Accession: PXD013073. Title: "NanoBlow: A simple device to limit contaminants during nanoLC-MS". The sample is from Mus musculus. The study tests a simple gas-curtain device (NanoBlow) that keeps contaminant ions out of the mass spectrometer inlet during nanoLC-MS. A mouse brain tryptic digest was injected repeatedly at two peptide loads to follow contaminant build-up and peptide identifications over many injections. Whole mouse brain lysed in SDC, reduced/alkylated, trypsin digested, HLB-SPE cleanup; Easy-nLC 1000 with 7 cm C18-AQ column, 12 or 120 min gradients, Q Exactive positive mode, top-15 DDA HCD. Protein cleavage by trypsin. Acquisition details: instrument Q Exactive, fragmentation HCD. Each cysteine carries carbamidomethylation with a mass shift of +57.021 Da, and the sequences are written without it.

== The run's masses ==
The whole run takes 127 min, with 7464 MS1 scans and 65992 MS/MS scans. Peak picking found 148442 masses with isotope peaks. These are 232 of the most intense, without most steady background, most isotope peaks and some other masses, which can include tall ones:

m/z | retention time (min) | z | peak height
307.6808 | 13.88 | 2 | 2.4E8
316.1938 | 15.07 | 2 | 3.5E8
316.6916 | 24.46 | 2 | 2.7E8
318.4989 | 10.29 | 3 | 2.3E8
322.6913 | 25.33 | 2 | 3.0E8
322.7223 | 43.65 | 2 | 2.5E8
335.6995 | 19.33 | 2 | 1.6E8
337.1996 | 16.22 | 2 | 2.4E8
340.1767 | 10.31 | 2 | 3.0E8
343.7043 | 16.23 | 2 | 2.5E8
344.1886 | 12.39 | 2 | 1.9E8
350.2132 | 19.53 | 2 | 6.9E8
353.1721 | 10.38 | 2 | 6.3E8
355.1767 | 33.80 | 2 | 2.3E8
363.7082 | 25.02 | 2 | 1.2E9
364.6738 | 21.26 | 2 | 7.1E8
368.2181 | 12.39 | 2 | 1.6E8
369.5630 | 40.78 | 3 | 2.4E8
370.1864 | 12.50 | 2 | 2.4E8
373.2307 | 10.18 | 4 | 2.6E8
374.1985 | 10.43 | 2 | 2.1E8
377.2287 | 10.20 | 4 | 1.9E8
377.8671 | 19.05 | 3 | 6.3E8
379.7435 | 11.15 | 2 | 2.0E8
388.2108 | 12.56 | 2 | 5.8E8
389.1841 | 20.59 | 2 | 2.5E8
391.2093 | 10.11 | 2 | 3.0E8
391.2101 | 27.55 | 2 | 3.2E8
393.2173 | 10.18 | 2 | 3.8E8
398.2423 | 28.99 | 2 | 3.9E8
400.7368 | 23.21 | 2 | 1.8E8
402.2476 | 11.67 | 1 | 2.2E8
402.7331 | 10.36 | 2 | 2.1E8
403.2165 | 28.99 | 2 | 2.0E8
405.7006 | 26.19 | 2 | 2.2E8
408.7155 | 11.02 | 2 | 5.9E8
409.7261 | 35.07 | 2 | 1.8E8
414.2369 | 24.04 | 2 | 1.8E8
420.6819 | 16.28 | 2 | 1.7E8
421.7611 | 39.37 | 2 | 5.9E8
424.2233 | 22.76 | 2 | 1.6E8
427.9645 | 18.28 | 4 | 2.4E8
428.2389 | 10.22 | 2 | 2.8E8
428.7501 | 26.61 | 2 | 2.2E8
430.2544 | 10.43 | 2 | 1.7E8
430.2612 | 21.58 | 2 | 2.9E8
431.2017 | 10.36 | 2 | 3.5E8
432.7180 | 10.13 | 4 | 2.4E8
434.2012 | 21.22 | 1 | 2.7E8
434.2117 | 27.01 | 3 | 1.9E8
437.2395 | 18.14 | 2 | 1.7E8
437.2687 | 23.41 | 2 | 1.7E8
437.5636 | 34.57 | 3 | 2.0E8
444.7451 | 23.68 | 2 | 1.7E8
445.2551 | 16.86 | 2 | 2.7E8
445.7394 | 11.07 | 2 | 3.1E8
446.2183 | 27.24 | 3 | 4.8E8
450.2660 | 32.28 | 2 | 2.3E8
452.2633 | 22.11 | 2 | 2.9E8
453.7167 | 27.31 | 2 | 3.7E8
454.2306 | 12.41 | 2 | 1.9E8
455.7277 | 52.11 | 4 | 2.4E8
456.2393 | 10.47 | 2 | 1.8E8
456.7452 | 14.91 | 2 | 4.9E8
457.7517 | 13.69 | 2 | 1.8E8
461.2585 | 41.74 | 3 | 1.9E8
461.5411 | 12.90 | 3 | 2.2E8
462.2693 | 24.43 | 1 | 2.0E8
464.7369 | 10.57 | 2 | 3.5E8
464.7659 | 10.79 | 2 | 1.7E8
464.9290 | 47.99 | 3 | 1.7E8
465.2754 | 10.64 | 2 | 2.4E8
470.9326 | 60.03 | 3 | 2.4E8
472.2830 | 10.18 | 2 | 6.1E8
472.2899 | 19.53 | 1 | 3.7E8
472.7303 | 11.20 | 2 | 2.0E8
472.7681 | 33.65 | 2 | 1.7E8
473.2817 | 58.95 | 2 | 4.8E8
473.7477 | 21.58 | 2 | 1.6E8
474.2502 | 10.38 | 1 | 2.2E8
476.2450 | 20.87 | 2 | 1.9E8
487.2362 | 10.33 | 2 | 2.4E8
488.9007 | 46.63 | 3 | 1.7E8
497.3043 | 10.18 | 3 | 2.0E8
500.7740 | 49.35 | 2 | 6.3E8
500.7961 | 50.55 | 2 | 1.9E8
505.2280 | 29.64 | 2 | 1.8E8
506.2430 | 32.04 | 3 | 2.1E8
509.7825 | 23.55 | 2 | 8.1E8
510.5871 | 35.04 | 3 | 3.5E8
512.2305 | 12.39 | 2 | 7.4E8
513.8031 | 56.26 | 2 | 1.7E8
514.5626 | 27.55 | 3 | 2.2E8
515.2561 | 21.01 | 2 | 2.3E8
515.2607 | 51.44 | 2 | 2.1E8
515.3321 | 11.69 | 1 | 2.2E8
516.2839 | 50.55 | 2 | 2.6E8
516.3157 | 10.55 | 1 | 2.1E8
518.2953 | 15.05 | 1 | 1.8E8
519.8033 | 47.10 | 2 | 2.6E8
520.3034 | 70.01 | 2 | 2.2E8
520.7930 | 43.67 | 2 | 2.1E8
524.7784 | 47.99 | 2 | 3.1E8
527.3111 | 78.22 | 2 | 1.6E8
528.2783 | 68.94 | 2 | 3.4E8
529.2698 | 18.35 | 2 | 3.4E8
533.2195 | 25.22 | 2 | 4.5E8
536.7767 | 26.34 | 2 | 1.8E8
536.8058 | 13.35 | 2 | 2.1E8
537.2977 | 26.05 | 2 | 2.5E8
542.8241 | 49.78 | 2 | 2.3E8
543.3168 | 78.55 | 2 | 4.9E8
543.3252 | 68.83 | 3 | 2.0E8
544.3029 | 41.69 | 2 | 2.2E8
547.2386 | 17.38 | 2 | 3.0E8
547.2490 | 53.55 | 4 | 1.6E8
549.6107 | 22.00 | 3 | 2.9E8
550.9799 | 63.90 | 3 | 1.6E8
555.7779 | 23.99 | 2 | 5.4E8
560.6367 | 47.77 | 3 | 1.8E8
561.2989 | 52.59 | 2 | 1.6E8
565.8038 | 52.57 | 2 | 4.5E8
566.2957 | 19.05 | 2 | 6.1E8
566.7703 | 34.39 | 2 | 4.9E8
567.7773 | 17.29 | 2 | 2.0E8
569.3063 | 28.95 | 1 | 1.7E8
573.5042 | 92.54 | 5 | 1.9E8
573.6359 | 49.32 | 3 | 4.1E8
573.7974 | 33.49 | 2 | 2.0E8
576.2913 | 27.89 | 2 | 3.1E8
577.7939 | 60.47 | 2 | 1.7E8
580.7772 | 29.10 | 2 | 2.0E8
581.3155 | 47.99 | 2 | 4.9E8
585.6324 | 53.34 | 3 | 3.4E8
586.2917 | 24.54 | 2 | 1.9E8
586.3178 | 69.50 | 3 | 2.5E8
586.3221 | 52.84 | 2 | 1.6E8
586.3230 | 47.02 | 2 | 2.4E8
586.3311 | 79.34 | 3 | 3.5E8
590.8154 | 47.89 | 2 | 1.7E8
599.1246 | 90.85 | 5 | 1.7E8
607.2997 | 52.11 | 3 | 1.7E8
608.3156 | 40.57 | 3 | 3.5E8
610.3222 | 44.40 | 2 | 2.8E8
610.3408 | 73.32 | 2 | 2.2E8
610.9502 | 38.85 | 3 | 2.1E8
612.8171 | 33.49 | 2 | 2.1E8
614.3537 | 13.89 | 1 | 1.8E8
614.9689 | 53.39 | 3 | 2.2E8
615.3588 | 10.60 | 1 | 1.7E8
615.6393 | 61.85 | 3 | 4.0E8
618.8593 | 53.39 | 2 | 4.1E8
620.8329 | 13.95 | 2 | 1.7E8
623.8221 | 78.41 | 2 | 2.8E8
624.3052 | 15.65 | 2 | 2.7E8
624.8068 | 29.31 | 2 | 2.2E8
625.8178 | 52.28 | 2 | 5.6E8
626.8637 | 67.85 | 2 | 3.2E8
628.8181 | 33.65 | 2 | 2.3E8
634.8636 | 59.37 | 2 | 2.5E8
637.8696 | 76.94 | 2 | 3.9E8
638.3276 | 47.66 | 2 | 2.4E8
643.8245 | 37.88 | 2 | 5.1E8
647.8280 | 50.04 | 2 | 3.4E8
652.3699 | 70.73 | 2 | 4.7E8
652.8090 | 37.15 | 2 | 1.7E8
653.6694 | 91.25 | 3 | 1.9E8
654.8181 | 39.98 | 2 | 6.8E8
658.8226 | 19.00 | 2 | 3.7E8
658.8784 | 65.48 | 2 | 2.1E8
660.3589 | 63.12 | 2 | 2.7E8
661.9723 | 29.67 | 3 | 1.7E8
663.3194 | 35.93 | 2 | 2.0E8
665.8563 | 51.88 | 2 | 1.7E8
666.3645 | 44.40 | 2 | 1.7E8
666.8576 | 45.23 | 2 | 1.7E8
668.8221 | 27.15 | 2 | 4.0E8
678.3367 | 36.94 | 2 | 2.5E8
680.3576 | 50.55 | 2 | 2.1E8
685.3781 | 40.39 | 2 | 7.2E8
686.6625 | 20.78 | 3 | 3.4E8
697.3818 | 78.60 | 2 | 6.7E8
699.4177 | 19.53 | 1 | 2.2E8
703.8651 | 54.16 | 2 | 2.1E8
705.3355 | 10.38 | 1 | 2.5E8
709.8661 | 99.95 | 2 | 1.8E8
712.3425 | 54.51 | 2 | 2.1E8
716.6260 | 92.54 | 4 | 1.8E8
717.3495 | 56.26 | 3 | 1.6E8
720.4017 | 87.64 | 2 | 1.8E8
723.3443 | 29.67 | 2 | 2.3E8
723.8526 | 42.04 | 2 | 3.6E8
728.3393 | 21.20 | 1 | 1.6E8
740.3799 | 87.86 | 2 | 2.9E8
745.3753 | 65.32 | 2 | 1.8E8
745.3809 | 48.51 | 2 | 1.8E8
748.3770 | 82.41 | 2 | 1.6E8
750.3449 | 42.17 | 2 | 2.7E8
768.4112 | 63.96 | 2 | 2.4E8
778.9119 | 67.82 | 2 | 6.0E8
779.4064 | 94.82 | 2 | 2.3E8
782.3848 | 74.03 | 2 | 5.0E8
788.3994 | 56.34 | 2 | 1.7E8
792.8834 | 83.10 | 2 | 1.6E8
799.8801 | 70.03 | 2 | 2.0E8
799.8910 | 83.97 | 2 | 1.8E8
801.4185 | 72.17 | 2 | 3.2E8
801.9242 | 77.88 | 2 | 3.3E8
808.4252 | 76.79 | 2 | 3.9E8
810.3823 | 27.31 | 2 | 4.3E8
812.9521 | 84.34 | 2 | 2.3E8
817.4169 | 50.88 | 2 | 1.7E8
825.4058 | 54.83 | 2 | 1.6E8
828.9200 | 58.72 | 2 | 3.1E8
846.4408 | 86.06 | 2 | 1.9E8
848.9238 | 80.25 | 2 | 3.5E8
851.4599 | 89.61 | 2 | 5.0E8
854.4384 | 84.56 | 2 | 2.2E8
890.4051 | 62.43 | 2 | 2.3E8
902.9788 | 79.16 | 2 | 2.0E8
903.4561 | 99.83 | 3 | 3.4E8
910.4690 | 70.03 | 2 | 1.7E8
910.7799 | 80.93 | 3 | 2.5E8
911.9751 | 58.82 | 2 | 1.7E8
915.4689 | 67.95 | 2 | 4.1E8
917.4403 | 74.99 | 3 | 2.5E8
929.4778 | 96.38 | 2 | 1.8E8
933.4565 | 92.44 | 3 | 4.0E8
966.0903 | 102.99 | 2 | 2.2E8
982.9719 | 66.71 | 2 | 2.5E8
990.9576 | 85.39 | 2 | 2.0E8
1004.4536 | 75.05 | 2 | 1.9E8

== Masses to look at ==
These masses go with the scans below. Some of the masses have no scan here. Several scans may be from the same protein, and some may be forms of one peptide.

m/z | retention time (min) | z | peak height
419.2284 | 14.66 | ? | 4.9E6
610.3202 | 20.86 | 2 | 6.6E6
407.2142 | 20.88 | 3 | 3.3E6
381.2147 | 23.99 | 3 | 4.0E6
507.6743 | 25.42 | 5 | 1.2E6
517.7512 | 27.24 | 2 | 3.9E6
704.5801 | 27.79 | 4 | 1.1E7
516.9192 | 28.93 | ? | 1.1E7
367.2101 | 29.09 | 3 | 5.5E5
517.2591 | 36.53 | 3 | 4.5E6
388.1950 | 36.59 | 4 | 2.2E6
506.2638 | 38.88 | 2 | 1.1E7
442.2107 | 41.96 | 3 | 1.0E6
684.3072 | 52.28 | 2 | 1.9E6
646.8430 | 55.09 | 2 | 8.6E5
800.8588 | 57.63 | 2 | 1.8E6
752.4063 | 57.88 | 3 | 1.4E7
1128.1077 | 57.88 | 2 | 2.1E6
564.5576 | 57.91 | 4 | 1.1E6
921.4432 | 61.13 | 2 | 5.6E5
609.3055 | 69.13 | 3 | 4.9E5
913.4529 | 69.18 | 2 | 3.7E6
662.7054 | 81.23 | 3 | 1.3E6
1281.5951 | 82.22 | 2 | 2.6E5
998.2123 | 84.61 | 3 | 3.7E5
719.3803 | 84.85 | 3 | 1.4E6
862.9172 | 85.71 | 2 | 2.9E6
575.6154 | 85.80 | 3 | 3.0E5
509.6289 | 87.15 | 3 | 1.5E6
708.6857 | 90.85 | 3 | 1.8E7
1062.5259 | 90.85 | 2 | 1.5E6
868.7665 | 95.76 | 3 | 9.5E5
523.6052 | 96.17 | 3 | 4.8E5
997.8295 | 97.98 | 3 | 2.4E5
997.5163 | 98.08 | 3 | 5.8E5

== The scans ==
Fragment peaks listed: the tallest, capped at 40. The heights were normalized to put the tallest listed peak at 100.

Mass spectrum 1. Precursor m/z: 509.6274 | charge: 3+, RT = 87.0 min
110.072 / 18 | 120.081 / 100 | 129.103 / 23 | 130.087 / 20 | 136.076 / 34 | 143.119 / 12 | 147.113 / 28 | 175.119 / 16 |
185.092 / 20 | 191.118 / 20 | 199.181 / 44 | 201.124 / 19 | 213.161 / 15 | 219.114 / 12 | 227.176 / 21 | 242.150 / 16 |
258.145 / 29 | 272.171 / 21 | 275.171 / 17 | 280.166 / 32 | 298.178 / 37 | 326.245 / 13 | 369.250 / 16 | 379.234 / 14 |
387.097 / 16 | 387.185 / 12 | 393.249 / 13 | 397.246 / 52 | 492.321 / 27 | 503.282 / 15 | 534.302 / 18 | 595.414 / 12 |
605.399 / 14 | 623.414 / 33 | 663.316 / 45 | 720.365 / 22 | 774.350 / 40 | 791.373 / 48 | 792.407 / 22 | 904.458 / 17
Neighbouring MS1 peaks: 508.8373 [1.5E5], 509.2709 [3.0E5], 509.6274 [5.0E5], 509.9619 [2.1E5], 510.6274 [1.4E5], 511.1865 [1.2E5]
Proposed peptides:
* PSIVLLLQCDIQK, probability 0.99
Source protein: Visinin-like protein 1 (Vsnl1, P62761)
Marked peaks: y1 147.113, y2 275.171, y4 503.282, y5 663.316, y6 791.373, y7 904.458, b2 185.092, b3 298.178, b4 397.246, b6 623.414, y1-H2O 129.103, y1-NH3 130.087, y2-NH3 258.145, y6-NH3 774.350, y6-H2O²⁺ 387.185, b3-H2O 280.166, b4-H2O 379.234, b5-H2O 492.321, b6-H2O 605.399, a4 369.250, a6 595.414, internal LL-CO 199.181, internal SI 201.124, internal IV 213.161, internal LL 227.176, internal LQ 242.150, internal IVL 326.245

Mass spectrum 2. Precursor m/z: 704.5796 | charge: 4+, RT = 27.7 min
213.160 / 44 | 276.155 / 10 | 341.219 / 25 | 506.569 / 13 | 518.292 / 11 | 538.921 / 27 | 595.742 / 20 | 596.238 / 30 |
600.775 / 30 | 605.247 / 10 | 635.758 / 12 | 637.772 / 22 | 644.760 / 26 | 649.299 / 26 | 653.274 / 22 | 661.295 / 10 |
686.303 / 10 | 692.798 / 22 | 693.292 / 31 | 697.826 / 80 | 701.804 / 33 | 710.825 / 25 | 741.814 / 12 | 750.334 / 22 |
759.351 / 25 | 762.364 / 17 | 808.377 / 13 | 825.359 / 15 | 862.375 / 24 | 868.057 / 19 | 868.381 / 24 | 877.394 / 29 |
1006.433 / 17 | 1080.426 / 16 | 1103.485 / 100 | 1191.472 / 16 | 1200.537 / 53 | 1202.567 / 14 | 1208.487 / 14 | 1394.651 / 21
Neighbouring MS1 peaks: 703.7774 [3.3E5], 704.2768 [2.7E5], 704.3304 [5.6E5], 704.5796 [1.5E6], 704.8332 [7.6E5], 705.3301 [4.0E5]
Proposed peptides:
* VIQWCTHHKDDPPPPEDDENKEK selected as M+1, probability 0.90
Source protein: S-phase kinase-associated protein 1 (Skp1, Q9WTX5)
Marked peaks: y2 276.155, y4 518.292, y6 762.364, y7 877.394, y8 1006.433, y9 1103.485, y10 1200.537, y10²⁺ 600.775, y11²⁺ 649.299, y12 1394.651, y12²⁺ 697.826, y20³⁺ 825.359, b2 213.160, b3 341.219, b11²⁺ 710.825, b12²⁺ 759.351, b12³⁺ 506.569, b13³⁺ 538.921, y15-NH3²⁺ 868.381

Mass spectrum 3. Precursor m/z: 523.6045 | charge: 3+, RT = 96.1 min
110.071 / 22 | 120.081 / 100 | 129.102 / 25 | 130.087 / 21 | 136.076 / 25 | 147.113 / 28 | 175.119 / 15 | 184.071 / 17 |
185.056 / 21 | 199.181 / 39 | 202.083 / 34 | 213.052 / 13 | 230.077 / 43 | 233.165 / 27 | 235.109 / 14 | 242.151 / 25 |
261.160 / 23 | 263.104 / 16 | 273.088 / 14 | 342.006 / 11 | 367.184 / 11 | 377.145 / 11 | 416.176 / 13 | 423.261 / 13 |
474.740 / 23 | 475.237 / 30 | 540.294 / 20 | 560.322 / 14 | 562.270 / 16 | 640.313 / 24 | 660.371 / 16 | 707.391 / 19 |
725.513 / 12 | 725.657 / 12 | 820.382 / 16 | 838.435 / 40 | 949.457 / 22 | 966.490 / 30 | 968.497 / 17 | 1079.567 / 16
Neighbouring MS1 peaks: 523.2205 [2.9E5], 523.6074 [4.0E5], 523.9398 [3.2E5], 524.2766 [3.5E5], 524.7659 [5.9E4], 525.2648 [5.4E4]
Proposed peptides:
* NDFLIQMFHYIK, probability 0.99
Source protein: Aspartoacylase (Aspa, Q8R3P0)
Marked peaks: y1 147.113, y3 423.261, y4 560.322, y5 707.391, y6 838.435, y7 966.490, y8 1079.567, y8²⁺ 540.294, b2 230.077, b3 377.145, y1-H2O 129.102, y1-NH3 130.087, y7-NH3 949.457, y7-NH3²⁺ 475.237, b2-NH3 213.052, a2 202.083, internal FL-CO 233.165, internal DF-CO 235.109, internal IQ 242.151, internal FL 261.160, internal DF 263.104, internal MFH 416.176, immonium H 110.071, immonium F 120.081, immonium Y 136.076

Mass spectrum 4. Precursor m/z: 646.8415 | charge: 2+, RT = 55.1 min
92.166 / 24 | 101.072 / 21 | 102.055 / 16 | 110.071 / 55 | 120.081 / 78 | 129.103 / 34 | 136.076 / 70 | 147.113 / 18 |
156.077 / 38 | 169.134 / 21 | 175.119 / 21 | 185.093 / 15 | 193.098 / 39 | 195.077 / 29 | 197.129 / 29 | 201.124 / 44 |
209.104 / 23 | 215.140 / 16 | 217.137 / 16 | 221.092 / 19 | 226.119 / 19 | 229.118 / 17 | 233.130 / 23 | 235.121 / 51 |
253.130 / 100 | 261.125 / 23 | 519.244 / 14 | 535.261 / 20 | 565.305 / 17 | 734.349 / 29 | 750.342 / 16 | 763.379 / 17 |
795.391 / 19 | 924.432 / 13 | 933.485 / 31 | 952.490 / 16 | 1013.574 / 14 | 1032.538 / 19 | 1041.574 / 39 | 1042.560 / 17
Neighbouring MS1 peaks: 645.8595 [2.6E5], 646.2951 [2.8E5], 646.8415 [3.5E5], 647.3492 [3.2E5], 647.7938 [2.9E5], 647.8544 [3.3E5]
Proposed peptides:
* YPVGIEVGPQPH, probability 0.99
Source protein: Aspartoacylase (Aspa, Q8R3P0)
Marked peaks: y1 156.077, y2 253.130, y5 535.261, y7 763.379, y9 933.485, y10 1032.538, y11²⁺ 565.305, b2 261.125, y2-H2O 235.121, a2 233.130, immonium Q 101.072, immonium E 102.055, immonium H 110.071, immonium Y 136.076

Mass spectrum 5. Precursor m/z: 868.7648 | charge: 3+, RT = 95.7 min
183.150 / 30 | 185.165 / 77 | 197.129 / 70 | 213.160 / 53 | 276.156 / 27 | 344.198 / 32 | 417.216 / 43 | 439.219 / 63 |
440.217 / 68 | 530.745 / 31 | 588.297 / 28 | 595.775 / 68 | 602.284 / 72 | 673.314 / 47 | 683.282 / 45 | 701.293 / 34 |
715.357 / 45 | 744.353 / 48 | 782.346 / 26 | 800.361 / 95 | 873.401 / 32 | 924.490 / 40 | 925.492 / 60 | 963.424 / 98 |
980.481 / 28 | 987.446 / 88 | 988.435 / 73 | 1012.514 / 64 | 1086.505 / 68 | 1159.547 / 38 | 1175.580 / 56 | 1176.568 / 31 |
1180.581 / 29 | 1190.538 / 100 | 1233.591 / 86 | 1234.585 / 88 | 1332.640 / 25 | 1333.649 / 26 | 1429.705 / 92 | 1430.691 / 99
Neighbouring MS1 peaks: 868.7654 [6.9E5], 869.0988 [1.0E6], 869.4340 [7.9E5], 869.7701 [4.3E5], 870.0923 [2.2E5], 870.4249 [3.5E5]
Proposed peptides:
* VIPLGGDCTVYPVFVNEAAYYEK, probability 0.99
Source protein: Aspartoacylase (Aspa, Q8R3P0)
Marked peaks: y2 276.156, y3 439.219, y4 602.284, y5 673.314, y6 744.353, y7 873.401, y8 987.446, y9 1086.505, y10 1233.591, y11 1332.640, y12 1429.705, y12²⁺ 715.357, b2 213.160, b10 1012.514, b11 1175.580, a2 185.165, internal PV 197.129, internal PVF 344.198, internal PLGGD 440.217, y10 13C 1234.585, y11 13C 1333.649

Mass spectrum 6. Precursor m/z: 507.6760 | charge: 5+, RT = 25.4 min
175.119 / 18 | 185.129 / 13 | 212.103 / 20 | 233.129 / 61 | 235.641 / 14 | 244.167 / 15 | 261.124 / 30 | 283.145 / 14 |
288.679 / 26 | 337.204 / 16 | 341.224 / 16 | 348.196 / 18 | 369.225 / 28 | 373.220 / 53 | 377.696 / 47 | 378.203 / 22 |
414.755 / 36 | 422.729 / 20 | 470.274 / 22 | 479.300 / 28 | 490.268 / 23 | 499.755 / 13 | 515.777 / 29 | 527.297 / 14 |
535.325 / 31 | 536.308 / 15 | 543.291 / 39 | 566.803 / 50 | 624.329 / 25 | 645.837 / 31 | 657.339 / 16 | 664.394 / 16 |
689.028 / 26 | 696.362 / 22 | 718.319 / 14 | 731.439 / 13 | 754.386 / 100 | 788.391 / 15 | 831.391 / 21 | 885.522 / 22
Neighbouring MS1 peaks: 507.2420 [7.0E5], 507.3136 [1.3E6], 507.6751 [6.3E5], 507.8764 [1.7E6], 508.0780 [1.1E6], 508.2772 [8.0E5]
Proposed peptides:
* RPPGQKPGPDLTSAPGR[Methyl]GSHGPPTR, probability 0.35
* none of these, probability 0.65
Source protein: Rabphilin-3A (Rph3a, P47708), if the peptide is right
Marked peaks: y1 175.119, y3 373.220, y4 470.274, y4²⁺ 235.641, y5 527.297, y11²⁺ 566.803, y11³⁺ 378.203, y13²⁺ 645.837, y14²⁺ 696.362, b6 664.394, b10²⁺ 515.777, b19³⁺ 624.329, b21³⁺ 689.028

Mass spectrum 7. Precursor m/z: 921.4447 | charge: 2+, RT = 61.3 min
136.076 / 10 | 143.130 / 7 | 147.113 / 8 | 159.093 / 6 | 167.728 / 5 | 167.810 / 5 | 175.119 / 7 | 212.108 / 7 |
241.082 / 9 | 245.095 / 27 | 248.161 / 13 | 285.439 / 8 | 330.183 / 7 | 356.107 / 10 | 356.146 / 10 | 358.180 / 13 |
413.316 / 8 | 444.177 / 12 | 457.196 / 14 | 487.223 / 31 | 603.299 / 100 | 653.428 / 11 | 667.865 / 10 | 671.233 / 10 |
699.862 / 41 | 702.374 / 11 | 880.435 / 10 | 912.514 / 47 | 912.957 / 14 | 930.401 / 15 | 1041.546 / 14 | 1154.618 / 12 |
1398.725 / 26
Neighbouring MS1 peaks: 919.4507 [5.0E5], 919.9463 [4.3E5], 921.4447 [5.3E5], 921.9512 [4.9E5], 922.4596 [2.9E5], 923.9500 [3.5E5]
Proposed peptides:
* QEDAPM[Oxidation]IEPLVPEETK, probability 0.99
Source protein: Band 4.1-like protein 3 (Epb41l3, Q9WV92)
Marked peaks: y1 147.113, y2 248.161, y5 603.299, y6 702.374, y8 912.514, y9 1041.546, y10 1154.618, y12 1398.725, y12²⁺ 699.862, b4 444.177, b8 930.401, y12-CH4SO²⁺ 667.865, b2-NH3 241.082, b3-NH3 356.107, b6-NH3 671.233, internal PM[Oxidation] 245.095, internal PEE 356.146, internal PM[Oxidation]I 358.180, internal PEET 457.196, internal PM[Oxidation]IE 487.223

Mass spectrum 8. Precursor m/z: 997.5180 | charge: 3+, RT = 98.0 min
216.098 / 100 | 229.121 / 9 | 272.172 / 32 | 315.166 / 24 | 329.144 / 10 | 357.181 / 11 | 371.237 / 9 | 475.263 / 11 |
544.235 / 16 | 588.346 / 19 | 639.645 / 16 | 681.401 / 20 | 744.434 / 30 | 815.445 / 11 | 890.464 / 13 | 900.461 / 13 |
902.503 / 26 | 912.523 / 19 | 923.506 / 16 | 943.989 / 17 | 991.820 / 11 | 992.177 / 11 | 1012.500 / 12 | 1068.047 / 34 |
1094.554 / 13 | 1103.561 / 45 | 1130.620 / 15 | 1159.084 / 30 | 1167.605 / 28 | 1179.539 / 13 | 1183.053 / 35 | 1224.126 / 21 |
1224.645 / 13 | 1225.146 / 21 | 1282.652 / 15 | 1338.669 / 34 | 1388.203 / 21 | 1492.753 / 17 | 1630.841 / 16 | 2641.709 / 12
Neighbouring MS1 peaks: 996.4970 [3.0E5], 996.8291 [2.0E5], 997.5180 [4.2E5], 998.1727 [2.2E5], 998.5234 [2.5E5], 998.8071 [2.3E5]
Proposed peptides:
* SQVNDLQATFSGIHSFQDLSAGVLAQTR, probability 0.99
Source protein: Perilipin-3 (Plin3, Q9DBG5)
Marked peaks: y4 475.263, y5 588.346, y7 744.434, y9 902.503, y11 1130.620, y17²⁺ 900.461, y18²⁺ 943.989, y20²⁺ 1068.047, y21²⁺ 1103.561, y22²⁺ 1167.605, y23²⁺ 1224.126, y25²⁺ 1338.669, y26²⁺ 1388.203, b2 216.098, b3 315.166, b5 544.235, y21-H2O²⁺ 1094.554, y22-NH3²⁺ 1159.084, precursor-NH3³⁺ 991.820, internal VND 329.144

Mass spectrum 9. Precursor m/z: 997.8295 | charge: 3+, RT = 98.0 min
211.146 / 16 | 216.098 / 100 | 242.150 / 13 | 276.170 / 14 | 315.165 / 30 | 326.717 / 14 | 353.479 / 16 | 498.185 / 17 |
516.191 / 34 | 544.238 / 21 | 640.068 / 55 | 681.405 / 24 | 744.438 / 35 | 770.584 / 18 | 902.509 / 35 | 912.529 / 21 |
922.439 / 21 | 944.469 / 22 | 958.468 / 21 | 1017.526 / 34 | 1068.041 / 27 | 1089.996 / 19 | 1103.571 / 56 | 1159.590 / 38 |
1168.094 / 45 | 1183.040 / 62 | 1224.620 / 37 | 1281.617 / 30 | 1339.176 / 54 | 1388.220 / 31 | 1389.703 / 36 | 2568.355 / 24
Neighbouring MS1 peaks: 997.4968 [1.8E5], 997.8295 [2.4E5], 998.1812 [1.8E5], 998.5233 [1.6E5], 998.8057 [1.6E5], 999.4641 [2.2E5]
Compared with scan 8, this peptide measures about 0.93 Da heavier. Recurring here: that scan's b2, b3, b5, y7, y9, y20²⁺ and y21²⁺. Shifted by that mass, divided by the ion's charge: scan 8's y22²⁺ to 1168.094, y23²⁺ to 1224.620.
Proposed peptides:
* SQVNDLQ[Deamidated]ATFSGIHSFQDLSAGVLAQTR, probability 0.90
Source protein: Perilipin-3 (Plin3, Q9DBG5)
Marked peaks: y2 276.170, y7 744.438, y9 902.509, y19²⁺ 1017.526, y20²⁺ 1068.041, y21²⁺ 1103.571, y22²⁺ 1168.094, y23²⁺ 1224.620, y25²⁺ 1339.176, b2 216.098, b3 315.165, b5 544.238, y22-NH3²⁺ 1159.590, b17-H2O²⁺ 922.439

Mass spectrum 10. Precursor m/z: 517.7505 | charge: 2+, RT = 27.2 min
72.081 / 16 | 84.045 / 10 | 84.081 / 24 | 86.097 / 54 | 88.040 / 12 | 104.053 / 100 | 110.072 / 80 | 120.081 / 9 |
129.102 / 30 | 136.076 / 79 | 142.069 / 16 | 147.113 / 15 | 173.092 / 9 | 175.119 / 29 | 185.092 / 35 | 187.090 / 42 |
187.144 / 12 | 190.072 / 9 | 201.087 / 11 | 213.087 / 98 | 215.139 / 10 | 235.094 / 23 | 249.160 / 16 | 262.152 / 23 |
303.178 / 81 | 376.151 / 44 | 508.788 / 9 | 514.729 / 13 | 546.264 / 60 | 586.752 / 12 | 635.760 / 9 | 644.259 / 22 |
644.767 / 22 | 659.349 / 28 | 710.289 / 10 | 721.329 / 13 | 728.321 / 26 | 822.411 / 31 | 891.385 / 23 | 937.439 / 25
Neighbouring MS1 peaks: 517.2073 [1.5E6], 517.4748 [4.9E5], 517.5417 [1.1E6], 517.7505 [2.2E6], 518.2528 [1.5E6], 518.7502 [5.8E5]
Proposed peptides:
* PDYLGADQR, probability 0.99
Source protein: 26S proteasome regulatory subunit 7 (Psmc2, P46471)
Marked peaks: y1 175.119, y2 303.178, y6 659.349, y7 822.411, y8 937.439, b2 213.087, b3 376.151, a2 185.092, immonium Q-NH3 84.045, immonium L/I 86.097, immonium D 88.040, immonium Y 136.076

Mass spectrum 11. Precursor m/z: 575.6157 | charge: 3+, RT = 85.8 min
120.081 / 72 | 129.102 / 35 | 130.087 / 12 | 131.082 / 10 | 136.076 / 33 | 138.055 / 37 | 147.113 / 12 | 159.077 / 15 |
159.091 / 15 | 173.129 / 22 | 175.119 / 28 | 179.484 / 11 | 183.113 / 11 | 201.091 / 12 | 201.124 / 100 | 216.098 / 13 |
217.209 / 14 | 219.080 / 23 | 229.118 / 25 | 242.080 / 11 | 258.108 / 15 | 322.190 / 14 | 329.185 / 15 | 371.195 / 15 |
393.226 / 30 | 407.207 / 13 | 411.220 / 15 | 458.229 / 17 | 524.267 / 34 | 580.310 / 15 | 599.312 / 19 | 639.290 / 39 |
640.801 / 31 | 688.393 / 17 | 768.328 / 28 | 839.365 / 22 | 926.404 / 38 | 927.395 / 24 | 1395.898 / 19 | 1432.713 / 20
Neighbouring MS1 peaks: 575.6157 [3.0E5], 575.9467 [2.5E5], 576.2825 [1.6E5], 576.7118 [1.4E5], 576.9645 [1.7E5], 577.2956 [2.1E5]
Proposed peptides:
* DLSLQEISAEDMAFR, probability 0.99
Source protein: Ermin (Ermn, Q5EBJ4)
Marked peaks: y1 175.119, y2 322.190, y3 393.226, y4 524.267, y5 639.290, y6 768.328, y7 839.365, y8 926.404, b2 229.118, b4-H2O 411.220, a2 201.124, internal SA-CO 131.082, internal SA 159.077, internal QE 258.108, internal SLQ 329.185, internal LQE 371.195, immonium F 120.081

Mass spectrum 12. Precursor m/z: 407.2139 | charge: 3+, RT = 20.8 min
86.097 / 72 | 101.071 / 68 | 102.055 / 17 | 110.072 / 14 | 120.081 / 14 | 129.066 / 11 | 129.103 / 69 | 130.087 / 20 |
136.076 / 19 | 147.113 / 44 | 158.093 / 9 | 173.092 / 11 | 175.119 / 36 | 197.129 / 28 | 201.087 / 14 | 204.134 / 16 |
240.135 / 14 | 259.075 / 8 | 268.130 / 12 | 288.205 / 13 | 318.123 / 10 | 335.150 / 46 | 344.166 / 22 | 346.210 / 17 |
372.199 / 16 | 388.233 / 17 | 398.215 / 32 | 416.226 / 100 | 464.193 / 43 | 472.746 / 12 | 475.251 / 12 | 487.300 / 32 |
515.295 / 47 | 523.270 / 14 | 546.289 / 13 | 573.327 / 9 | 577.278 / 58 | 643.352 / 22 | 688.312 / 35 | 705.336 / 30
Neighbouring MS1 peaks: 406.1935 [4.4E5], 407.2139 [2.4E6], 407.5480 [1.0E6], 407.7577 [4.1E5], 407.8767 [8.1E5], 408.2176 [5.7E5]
Proposed peptides:
* RGTTVQLECR, probability 0.99
Source protein: Neurofascin (Nfasc, Q810U3)
Marked peaks: y1 175.119, y2 335.150, y3 464.193, y4 577.278, y5 705.336, b3²⁺ 158.093, b4 416.226, b5 515.295, b6 643.352, y2-NH3 318.123, y5-NH3 688.312, y5-H2O²⁺ 344.166, b4-H2O 398.215, a4 388.233, a5 487.300, immonium L/I 86.097, immonium Q 101.071, immonium E 102.055

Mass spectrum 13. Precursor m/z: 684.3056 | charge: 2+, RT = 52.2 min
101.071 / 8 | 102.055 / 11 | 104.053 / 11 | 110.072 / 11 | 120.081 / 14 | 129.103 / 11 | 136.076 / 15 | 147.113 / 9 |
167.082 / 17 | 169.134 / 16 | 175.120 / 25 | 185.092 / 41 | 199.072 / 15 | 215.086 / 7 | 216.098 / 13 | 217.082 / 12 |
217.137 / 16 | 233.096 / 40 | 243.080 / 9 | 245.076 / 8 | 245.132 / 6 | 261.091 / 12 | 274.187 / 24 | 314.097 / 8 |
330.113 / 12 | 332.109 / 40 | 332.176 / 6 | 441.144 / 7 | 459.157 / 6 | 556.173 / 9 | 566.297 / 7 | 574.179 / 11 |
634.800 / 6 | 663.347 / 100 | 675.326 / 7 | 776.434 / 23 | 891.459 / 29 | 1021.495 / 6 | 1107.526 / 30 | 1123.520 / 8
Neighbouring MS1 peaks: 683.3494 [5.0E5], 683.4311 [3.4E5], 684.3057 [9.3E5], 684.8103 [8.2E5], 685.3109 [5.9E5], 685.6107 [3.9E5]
Proposed peptides:
* EMSEDLPYEVR, probability 0.90
Source protein: Aspartoacylase (Aspa, Q8R3P0)
Marked peaks: y1 175.120, y2 274.187, y4 566.297, y5 663.347, y5²⁺ 332.176, y6 776.434, y7 891.459, y9 1107.526, b2 261.091, b2-H2O 243.080, b3-H2O 330.113, b4-H2O 459.157, b5-H2O 574.179, a1 102.055, a2 233.096, internal SE-H2O 199.072, internal SE 217.082, internal ED 245.076, internal SED-H2O 314.097, internal SED 332.109, immonium M 104.053, immonium Y 136.076

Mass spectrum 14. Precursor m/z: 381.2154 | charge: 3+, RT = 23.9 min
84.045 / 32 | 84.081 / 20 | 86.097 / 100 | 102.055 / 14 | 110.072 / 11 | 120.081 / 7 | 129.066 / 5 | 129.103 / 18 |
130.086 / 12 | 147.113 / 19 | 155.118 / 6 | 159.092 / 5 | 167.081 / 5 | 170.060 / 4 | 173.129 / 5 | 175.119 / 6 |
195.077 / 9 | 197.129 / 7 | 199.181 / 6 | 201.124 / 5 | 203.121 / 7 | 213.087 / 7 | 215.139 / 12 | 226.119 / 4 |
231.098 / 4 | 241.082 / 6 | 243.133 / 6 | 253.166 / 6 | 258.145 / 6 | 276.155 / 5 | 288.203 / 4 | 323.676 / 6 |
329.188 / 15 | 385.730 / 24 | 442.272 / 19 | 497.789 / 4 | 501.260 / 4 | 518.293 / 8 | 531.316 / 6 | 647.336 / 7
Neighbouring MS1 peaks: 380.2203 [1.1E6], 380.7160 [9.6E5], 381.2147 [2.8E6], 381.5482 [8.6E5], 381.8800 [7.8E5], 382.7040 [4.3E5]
Proposed peptides:
* EELLRPQEK, probability 0.99
Source protein: Na(+)/H(+) exchange regulatory cofactor NHE-RF1 (Nherf1, P70441)
Marked peaks: y1 147.113, y2 276.155, y5²⁺ 329.188, y6²⁺ 385.730, y7²⁺ 442.272, y1-H2O 129.103, y1-NH3 130.086, y2-H2O 258.145, y8-H2O²⁺ 497.789, b2-H2O 241.082, a1 102.055, a2 231.098, internal EL-CO 215.139, internal PQ 226.119, internal EL 243.133, immonium E-H2O 84.045, immonium K-NH3 84.081, immonium L/I 86.097

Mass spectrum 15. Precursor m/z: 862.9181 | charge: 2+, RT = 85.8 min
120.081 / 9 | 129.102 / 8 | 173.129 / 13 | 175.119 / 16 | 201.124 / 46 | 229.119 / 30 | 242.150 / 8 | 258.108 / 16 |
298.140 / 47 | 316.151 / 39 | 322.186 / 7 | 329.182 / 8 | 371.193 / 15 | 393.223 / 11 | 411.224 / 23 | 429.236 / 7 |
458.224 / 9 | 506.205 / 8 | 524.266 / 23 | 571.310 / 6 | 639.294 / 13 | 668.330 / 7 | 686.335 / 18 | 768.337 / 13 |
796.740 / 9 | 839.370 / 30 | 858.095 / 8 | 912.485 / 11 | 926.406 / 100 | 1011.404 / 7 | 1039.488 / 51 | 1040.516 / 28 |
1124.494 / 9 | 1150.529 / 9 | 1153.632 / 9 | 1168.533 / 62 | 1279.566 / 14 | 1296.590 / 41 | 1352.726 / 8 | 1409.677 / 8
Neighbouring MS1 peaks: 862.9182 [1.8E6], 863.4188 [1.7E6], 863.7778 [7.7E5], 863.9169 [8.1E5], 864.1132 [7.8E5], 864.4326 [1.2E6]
Same neutral mass as scan 11, in a different charge state and at about the same time. Shared peaks include that scan's y1, y2, y3, y4, y5, y6, y7 and y8.
Proposed peptides:
* DLSLQEISAEDMAFR, probability 0.99
Source protein: Ermin (Ermn, Q5EBJ4)
Marked peaks: y1 175.119, y2 322.186, y3 393.223, y4 524.266, y5 639.294, y6 768.337, y7 839.370, y8 926.406, y9 1039.488, y10 1168.533, y11 1296.590, y12 1409.677, b2 229.119, b3 316.151, b4 429.236, b6 686.335, y10-H2O 1150.529, y11-NH3 1279.566, b3-H2O 298.140, b4-H2O 411.224, b6-H2O 668.330, a2 201.124, internal LQ 242.150, internal QE 258.108, internal SLQ 329.182, internal LQE 371.193, internal SLQE 458.224, immonium F 120.081

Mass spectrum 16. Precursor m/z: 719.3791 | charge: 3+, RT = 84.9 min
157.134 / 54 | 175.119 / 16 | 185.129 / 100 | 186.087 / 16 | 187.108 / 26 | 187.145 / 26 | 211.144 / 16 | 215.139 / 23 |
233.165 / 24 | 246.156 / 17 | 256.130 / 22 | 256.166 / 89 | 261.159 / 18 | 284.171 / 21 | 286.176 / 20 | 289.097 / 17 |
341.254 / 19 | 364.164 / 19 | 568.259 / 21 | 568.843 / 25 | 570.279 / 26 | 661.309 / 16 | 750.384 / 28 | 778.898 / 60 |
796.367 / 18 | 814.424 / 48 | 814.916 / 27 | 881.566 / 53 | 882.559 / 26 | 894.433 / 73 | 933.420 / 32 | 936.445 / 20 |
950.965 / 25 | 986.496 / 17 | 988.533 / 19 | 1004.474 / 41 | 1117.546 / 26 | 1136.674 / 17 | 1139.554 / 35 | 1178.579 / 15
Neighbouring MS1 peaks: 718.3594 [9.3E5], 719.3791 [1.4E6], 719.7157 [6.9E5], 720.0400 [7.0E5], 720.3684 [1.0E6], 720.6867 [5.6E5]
Proposed peptides:
* IAAICAGPTALLAHEVGFGCK, probability 0.99
Source protein: Parkinson disease protein 7 homolog (Park7, Q99LX0)
Marked peaks: y3 364.164, y5 568.259, y7 796.367, y8 933.420, y9 1004.474, y10 1117.546, y14²⁺ 750.384, y15²⁺ 778.898, y16²⁺ 814.424, y17²⁺ 894.433, y18²⁺ 950.965, y19²⁺ 986.496, b2 185.129, b3 256.166, a2 157.134, internal GPT 256.130, internal TAL 286.176, internal CAG 289.097

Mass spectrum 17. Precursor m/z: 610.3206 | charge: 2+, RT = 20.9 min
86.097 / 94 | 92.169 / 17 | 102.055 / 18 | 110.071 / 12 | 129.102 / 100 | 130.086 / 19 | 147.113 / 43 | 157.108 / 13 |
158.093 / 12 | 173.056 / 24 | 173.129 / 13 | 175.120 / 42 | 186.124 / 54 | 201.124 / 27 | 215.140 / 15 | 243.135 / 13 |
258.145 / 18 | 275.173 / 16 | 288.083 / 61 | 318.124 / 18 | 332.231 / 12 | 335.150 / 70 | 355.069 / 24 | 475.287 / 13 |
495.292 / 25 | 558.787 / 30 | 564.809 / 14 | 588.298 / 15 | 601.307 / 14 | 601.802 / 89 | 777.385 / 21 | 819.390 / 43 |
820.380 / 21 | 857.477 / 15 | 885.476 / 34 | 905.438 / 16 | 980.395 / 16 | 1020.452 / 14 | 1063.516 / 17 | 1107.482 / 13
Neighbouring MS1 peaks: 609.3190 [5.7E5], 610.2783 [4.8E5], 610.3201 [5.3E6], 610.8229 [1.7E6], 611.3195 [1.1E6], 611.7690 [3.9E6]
Proposed peptides:
* RGTTVQLECR, probability 0.90
Source protein: Neurofascin (Nfasc, Q810U3)
Marked peaks: y1 175.120, y2 335.150, y7 905.438, y9 1063.516, b8 885.476, y1-H2O 157.108, y1-NH3 158.093, y2-NH3 318.124, a8 857.477, precursor-H2O²⁺ 601.307, precursor-NH3²⁺ 601.802, immonium L/I 86.097, immonium E 102.055

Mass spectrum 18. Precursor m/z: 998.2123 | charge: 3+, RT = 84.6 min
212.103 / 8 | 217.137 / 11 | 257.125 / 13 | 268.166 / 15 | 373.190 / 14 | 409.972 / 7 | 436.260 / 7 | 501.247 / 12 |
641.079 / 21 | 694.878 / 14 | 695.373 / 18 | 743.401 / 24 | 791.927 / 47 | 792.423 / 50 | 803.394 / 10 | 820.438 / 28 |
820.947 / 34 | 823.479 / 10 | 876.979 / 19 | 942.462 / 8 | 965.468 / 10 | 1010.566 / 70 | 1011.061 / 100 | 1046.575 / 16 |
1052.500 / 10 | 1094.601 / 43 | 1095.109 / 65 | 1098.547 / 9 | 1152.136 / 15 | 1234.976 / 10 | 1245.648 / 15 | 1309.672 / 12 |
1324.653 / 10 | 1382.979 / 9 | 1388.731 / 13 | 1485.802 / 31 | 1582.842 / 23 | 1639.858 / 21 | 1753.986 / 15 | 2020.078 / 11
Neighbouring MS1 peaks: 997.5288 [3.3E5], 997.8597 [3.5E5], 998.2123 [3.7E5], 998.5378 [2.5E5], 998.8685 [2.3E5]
Proposed peptides: unknown

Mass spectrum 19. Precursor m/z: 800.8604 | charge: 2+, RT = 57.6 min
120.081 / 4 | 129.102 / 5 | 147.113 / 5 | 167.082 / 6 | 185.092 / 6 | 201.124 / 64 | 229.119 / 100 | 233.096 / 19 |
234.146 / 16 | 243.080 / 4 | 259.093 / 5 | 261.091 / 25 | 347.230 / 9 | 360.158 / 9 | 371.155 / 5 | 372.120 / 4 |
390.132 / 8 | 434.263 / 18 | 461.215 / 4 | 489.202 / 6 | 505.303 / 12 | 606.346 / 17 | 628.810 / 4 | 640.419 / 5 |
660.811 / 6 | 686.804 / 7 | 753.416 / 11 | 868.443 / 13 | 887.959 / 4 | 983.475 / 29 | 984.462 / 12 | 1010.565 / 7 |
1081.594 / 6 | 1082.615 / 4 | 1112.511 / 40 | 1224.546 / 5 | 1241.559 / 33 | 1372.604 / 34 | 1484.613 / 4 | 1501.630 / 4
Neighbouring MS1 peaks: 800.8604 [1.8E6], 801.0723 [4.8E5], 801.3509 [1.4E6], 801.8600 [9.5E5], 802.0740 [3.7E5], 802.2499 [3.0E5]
Proposed peptides:
* VEMEEDDFTASLSK, probability 0.99
Source protein: Voltage-dependent calcium channel subunit alpha-2/delta-1 (Cacna2d1, O08532)
Marked peaks: y1 147.113, y2 234.146, y3 347.230, y4 434.263, y5 505.303, y6 606.346, y7 753.416, y8 868.443, y9 983.475, y10 1112.511, y11 1241.559, y12 1372.604, y12²⁺ 686.804, y13 1501.630, b2 229.119, b3 360.158, b4 489.202, y1-H2O 129.102, y11-NH3 1224.546, y13-NH3 1484.613, a2 201.124, internal EM-CO 233.096, internal EM-H2O 243.080, internal EE 259.093, internal EM 261.091, internal EME 390.132, immonium F 120.081

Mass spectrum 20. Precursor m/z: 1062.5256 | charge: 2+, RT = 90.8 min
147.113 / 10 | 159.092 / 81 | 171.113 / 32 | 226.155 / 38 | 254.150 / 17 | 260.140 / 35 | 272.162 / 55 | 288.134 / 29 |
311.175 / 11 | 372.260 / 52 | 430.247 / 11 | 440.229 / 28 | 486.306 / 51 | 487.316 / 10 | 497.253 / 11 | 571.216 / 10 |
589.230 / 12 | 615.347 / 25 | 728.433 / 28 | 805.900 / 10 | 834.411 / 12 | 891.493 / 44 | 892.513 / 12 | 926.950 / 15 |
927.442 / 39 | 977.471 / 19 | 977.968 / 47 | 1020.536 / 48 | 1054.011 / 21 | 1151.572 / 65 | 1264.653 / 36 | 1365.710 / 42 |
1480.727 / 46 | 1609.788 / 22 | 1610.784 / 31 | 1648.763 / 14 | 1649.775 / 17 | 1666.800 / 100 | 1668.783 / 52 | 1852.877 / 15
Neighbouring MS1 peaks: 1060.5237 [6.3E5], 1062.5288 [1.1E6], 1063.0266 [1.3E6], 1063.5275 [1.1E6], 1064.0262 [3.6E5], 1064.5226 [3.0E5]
Proposed peptides:
* GITWGEDTLMEYLENPKK, probability 0.99
Source protein: Cytochrome c, somatic (Cycs, P62897)
Marked peaks: y1 147.113, y3 372.260, y4 486.306, y5 615.347, y6 728.433, y7 891.493, y8 1020.536, y9 1151.572, y10 1264.653, y11 1365.710, y12 1480.727, y13 1609.788, y14 1666.800, y15 1852.877, y15²⁺ 926.950, y16²⁺ 977.471, b2 171.113, b3 272.162, y14-H2O 1648.763, y14-NH3 1649.775, b3-H2O 254.150, b4-H2O 440.229, b5-H2O 497.253, precursor-NH3²⁺ 1054.011, internal PK 226.155, internal TW-CO 260.140, internal TW 288.134, immonium W 159.092, y13 13C 1610.784

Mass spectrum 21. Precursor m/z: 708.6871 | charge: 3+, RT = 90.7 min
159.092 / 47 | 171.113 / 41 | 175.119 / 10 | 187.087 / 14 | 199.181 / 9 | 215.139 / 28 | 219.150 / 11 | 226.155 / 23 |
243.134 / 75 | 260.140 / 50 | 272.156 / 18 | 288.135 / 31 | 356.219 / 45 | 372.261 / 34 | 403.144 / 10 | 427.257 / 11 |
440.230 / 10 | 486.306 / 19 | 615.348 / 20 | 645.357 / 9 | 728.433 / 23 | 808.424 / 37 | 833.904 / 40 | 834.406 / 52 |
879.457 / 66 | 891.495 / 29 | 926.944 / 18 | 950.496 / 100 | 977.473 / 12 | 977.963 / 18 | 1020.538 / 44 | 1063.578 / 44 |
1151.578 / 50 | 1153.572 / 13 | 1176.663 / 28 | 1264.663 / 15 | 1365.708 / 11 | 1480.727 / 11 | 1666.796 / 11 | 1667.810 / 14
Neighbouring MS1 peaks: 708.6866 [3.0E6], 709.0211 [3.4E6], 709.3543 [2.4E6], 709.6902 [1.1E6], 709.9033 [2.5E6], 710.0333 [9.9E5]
Same neutral mass as scan 20, in a different charge state and at about the same time. The peaks in common include scan 20's y8, y9, y10, y11, y12, y14, y15²⁺ and y16²⁺.
Proposed peptides:
* GITWGEDTLMEYLENPKK, probability 0.99
Source protein: Cytochrome c, somatic (Cycs, P62897)
Marked peaks: y3 372.261, y4 486.306, y5 615.348, y6 728.433, y7 891.495, y8 1020.538, y9 1151.578, y10 1264.663, y11 1365.708, y12 1480.727, y14 1666.796, y14²⁺ 833.904, y15²⁺ 926.944, y16²⁺ 977.473, b2 171.113, b4-H2O 440.230, internal GEDT 403.144, immonium W 159.092, y14²⁺ 13C 834.406, y14 13C 1667.810

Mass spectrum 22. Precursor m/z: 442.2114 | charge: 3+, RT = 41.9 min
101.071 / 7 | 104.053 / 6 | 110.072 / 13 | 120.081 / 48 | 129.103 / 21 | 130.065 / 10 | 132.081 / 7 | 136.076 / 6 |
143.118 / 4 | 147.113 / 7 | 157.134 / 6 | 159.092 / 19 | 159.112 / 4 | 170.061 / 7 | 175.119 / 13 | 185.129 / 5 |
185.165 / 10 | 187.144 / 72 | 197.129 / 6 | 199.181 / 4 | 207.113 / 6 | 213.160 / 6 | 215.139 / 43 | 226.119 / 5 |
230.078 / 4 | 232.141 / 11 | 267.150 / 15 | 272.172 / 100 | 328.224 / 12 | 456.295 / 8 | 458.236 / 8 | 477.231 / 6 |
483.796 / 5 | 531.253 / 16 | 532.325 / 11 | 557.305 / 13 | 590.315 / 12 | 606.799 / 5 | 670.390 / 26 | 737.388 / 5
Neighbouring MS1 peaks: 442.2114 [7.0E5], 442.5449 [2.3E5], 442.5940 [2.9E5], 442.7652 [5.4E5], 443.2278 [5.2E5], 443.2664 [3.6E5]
Proposed peptides:
* WSFMNKPSDGR, probability 0.90
Source protein: NADH dehydrogenase [ubiquinone] flavoprotein 1, mitochondrial (Ndufv1, Q91YT0)
Marked peaks: y1 175.119, y2 232.141, y5 531.253, immonium M 104.053, immonium F 120.081, immonium W 159.092
Probably mixed in: TLLVADPR (2+, m/z 442.77): b2 215.139, y2 272.172, b3 328.224, y4 458.236, y5 557.305, y6 670.390

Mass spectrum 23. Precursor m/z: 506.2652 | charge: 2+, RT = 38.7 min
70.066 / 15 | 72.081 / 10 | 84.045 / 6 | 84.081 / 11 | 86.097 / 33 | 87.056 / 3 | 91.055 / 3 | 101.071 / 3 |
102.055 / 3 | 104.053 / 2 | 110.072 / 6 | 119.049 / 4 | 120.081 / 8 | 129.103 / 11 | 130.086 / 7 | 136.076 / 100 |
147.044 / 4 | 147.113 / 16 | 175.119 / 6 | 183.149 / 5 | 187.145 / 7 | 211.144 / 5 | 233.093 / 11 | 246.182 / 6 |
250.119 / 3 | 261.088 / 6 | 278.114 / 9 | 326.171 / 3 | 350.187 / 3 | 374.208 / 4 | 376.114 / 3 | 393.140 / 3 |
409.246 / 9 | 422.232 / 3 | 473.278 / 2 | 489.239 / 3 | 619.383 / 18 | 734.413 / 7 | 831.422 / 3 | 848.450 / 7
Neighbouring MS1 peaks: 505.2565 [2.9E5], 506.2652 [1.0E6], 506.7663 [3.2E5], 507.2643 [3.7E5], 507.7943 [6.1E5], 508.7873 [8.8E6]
Proposed peptides:
* YNDPIYVK, probability 0.99
Source protein: AP-2 complex subunit beta (Ap2b1, Q9DBG3) (or a close relative)
Marked peaks: y1 147.113, y2 246.182, y3 409.246, y5 619.383, y6 734.413, y7 848.450, b2 278.114, b3 393.140, y1-H2O 129.103, y1-NH3 130.086, y7-NH3 831.422, b2-NH3 261.088, b3-NH3 376.114, a2 250.119, internal PI-CO 183.149, internal PI 211.144, internal DPI 326.171, internal PIY 374.208, internal PIYV 473.278, internal DPIY 489.239, immonium P 70.066, immonium V 72.081, immonium K-NH3 84.081, immonium L/I 86.097, immonium N 87.056, immonium Y 136.076

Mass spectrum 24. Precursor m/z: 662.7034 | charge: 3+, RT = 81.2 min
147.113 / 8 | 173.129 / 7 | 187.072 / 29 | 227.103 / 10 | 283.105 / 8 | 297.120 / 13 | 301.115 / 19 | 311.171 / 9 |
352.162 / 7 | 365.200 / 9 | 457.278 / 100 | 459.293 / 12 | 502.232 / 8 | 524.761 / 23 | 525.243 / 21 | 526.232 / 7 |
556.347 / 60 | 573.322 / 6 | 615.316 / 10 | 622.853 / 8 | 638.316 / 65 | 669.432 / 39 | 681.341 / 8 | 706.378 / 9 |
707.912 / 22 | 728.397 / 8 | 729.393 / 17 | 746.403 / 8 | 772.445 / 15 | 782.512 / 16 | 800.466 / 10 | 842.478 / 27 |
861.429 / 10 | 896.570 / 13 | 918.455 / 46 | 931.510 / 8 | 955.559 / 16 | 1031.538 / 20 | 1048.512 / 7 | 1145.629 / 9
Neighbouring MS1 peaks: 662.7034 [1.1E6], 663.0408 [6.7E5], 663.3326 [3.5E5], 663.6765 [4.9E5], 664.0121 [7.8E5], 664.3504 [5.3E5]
Proposed peptides:
* KVPEFQLLIGDDATAQLK, probability 0.90
Source protein: Mannose-6-phosphate isomerase (Mpi, Q924M7)
Marked peaks: y1 147.113, y4 459.293, y7 746.403, y8 861.429, y9 918.455, y10 1031.538, b6 729.393, b6²⁺ 365.200, b7 842.478, b8 955.559, y7-H2O 728.397, internal PEFQ 502.232, internal PEFQL 615.316

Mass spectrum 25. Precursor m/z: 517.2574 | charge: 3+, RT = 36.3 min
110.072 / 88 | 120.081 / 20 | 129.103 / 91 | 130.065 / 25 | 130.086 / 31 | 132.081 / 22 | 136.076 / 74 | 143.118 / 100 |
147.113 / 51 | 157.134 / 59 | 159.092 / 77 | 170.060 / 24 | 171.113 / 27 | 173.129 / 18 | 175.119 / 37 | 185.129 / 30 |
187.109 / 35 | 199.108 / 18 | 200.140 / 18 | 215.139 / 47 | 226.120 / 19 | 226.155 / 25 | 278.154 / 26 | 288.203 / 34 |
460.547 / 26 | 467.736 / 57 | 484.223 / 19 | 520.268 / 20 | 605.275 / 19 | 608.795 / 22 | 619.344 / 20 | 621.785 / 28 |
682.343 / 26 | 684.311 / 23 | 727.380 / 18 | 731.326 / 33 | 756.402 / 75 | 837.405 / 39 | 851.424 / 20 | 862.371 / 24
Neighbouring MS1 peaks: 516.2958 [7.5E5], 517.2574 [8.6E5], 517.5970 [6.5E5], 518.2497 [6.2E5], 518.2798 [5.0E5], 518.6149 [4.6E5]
Proposed peptides:
* WSFMNKPSDGRPK, probability 0.90
Source protein: NADH dehydrogenase [ubiquinone] flavoprotein 1, mitochondrial (Ndufv1, Q91YT0)
Marked peaks: y1 147.113, y7 756.402, y12²⁺ 682.343, y1-H2O 129.103, y1-NH3 130.086, y2-H2O 226.155, immonium F 120.081, immonium W 159.092

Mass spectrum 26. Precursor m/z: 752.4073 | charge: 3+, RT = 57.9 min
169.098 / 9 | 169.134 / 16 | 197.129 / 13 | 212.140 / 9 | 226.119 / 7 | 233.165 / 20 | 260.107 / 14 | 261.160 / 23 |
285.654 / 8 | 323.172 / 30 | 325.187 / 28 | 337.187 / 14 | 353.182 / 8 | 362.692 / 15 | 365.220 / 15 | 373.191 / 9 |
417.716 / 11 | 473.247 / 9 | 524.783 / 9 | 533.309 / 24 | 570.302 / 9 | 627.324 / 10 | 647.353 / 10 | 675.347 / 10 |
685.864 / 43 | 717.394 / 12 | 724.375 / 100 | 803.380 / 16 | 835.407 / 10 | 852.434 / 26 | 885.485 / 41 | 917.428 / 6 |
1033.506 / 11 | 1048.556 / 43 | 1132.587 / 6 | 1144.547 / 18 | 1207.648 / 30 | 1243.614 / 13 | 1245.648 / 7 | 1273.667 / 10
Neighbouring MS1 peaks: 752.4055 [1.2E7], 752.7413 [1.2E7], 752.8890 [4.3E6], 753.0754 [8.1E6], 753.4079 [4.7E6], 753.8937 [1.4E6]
Proposed peptides:
* PAPAPVPSPAPPQPVQPGPPGGSR, probability 0.99
Source protein: Rabphilin-3A (Rph3a, P47708)
Marked peaks: y5 473.247, y6 570.302, y6²⁺ 285.654, y7 627.324, y8 724.375, y8²⁺ 362.692, y9 852.434, y11 1048.556, y11²⁺ 524.783, y13 1273.667, y14²⁺ 685.864, b2 169.098, b4 337.187, b6 533.309, b8 717.394, b10 885.485, b13 1207.648, y9-NH3 835.407, y9-H2O²⁺ 417.716, internal PV-CO 169.134, internal PV 197.129, internal PQ 226.119, internal PPQ 323.172, internal QPV 325.187, internal PSPA 353.182, internal PAPV 365.220, internal PPQPVQ 647.353

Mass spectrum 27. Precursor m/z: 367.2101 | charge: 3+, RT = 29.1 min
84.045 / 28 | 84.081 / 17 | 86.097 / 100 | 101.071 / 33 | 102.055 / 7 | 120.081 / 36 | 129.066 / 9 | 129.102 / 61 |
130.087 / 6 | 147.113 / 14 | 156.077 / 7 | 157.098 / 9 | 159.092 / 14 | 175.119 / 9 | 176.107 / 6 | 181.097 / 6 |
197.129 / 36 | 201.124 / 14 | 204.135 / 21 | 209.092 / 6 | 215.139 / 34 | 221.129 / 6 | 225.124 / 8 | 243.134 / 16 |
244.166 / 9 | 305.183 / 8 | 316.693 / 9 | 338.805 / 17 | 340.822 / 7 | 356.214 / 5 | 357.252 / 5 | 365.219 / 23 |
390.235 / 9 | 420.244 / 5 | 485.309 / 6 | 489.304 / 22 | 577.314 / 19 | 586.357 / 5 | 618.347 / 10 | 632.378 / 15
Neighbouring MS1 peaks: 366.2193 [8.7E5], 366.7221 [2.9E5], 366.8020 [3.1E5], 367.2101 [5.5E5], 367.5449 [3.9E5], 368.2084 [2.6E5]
Proposed peptides:
* EIQPPYKPK, probability 0.99
Source protein: Protein kinase C beta type (Prkcb, P68404)
Marked peaks: y1 147.113, y2 244.166, y5 632.378, y5²⁺ 316.693, y6²⁺ 365.219, b2 243.134, y1-H2O 129.102, y1-NH3 130.087, b2-H2O 225.124, a1 102.055, a2 215.139, immonium E-H2O 84.045, immonium K-NH3 84.081, immonium L/I 86.097, immonium Q 101.071

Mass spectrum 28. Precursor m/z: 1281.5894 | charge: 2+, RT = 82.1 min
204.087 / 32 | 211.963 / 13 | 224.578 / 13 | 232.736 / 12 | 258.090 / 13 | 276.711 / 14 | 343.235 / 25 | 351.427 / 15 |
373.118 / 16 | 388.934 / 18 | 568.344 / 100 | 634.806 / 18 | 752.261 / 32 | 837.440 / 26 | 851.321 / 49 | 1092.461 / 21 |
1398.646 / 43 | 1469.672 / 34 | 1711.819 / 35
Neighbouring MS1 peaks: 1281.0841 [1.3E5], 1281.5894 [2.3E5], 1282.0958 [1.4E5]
Proposed peptides:
* DPCSYEVLQASDIMDGPDPGAPVK selected as M+1, probability 0.85
* none of these, probability 0.15
Source protein: Phosphatase and actin regulator 1 (Phactr1, Q2M3X8)
Marked peaks: y3 343.235, y6 568.344, y9 837.440, y14 1398.646, y15 1469.672, b3 373.118, b6 752.261, b7 851.321, b9 1092.461, internal PC 258.090

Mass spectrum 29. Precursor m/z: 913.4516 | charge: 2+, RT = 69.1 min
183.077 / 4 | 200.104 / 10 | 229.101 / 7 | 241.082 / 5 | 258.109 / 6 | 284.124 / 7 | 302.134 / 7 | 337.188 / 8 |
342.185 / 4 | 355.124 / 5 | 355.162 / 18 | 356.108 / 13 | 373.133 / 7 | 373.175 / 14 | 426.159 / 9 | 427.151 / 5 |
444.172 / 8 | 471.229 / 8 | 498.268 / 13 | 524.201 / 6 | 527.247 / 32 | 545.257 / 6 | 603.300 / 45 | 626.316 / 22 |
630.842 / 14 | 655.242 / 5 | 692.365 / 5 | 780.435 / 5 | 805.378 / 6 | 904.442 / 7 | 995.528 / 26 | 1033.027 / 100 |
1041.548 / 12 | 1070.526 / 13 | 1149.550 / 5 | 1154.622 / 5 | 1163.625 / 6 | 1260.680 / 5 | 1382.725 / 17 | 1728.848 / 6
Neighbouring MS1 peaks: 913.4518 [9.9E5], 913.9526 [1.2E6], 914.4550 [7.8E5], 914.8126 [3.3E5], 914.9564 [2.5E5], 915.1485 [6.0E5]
Against scan 7, the neutral mass is about 15.99 Da lighter. Shared peaks include that scan's b4, y5, y9 and y10. Shifted by that mass: that scan's y12 to 1382.725.
Proposed peptides:
* QEDAPMIEPLVPEETK, probability 0.90
Source protein: Band 4.1-like protein 3 (Epb41l3, Q9WV92)
Marked peaks: y5 603.300, y9 1041.548, y10 1154.622, y12 1382.725, b2 258.109, b3 373.133, b4 444.172, b2-NH3 241.082, b3-H2O 355.124, b3-NH3 356.108, b4-H2O 426.159, b4-NH3 427.151, b5-NH3 524.201, b6-NH3 655.242, precursor-H2O²⁺ 904.442, internal DAP 284.124, internal PMI 342.185, internal PMIE 471.229

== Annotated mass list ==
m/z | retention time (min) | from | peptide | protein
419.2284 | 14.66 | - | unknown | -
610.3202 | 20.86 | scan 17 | RGTTVQLECR | Nfasc
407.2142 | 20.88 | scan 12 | RGTTVQLECR | Nfasc
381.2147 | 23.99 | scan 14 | EELLRPQEK | Nherf1
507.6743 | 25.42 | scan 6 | RPPGQKPGPDLTSAPGR[Methyl]GSHGPPTR (only a guess) | Rph3a, if the peptide is right
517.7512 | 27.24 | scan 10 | PDYLGADQR | Psmc2
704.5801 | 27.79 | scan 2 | VIQWCTHHKDDPPPPEDDENKEK selected as M+1 | Skp1
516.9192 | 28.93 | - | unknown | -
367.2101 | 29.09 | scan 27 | EIQPPYKPK | Prkcb
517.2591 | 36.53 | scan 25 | WSFMNKPSDGRPK | Ndufv1
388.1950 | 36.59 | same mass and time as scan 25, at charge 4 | WSFMNKPSDGRPK | Ndufv1
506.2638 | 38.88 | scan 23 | YNDPIYVK | Ap2b1 (or a close relative)
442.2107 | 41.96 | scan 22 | WSFMNKPSDGR | Ndufv1
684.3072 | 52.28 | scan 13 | EMSEDLPYEVR | Aspa
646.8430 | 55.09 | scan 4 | YPVGIEVGPQPH | Aspa
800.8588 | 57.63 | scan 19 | VEMEEDDFTASLSK | Cacna2d1
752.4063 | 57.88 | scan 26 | PAPAPVPSPAPPQPVQPGPPGGSR | Rph3a
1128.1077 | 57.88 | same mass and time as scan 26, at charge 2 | PAPAPVPSPAPPQPVQPGPPGGSR | Rph3a
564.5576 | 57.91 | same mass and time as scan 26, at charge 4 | PAPAPVPSPAPPQPVQPGPPGGSR | Rph3a
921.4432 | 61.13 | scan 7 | QEDAPM[Oxidation]IEPLVPEETK | Epb41l3
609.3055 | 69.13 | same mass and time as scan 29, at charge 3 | QEDAPMIEPLVPEETK | Epb41l3
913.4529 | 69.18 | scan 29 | QEDAPMIEPLVPEETK | Epb41l3
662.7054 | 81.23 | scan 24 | KVPEFQLLIGDDATAQLK | Mpi
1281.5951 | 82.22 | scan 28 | DPCSYEVLQASDIMDGPDPGAPVK selected as M+1 | Phactr1
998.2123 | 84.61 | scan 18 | unknown | -
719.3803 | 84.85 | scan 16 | IAAICAGPTALLAHEVGFGCK | Park7
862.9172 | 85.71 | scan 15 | DLSLQEISAEDMAFR | Ermn
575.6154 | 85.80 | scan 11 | DLSLQEISAEDMAFR | Ermn
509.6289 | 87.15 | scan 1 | PSIVLLLQCDIQK | Vsnl1
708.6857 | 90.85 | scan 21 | GITWGEDTLMEYLENPKK | Cycs
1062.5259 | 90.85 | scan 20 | GITWGEDTLMEYLENPKK | Cycs
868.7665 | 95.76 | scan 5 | VIPLGGDCTVYPVFVNEAAYYEK | Aspa
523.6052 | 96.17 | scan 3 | NDFLIQMFHYIK | Aspa
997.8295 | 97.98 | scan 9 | SQVNDLQ[Deamidated]ATFSGIHSFQDLSAGVLAQTR | Plin3
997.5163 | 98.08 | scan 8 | SQVNDLQATFSGIHSFQDLSAGVLAQTR | Plin3

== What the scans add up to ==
- Scans 3, 4, 5 and 13: 4 peptides of Aspartoacylase (Aspa, Q8R3P0). These scans cover residues 80-90, 132-143, 172-183 and 268-290 of its 312 residues.
- Scans 22 and 25: 2 peptides of NADH dehydrogenase [ubiquinone] flavoprotein 1, mitochondrial (Ndufv1, Q91YT0). These scans cover residues 99-111 of its 464 residues.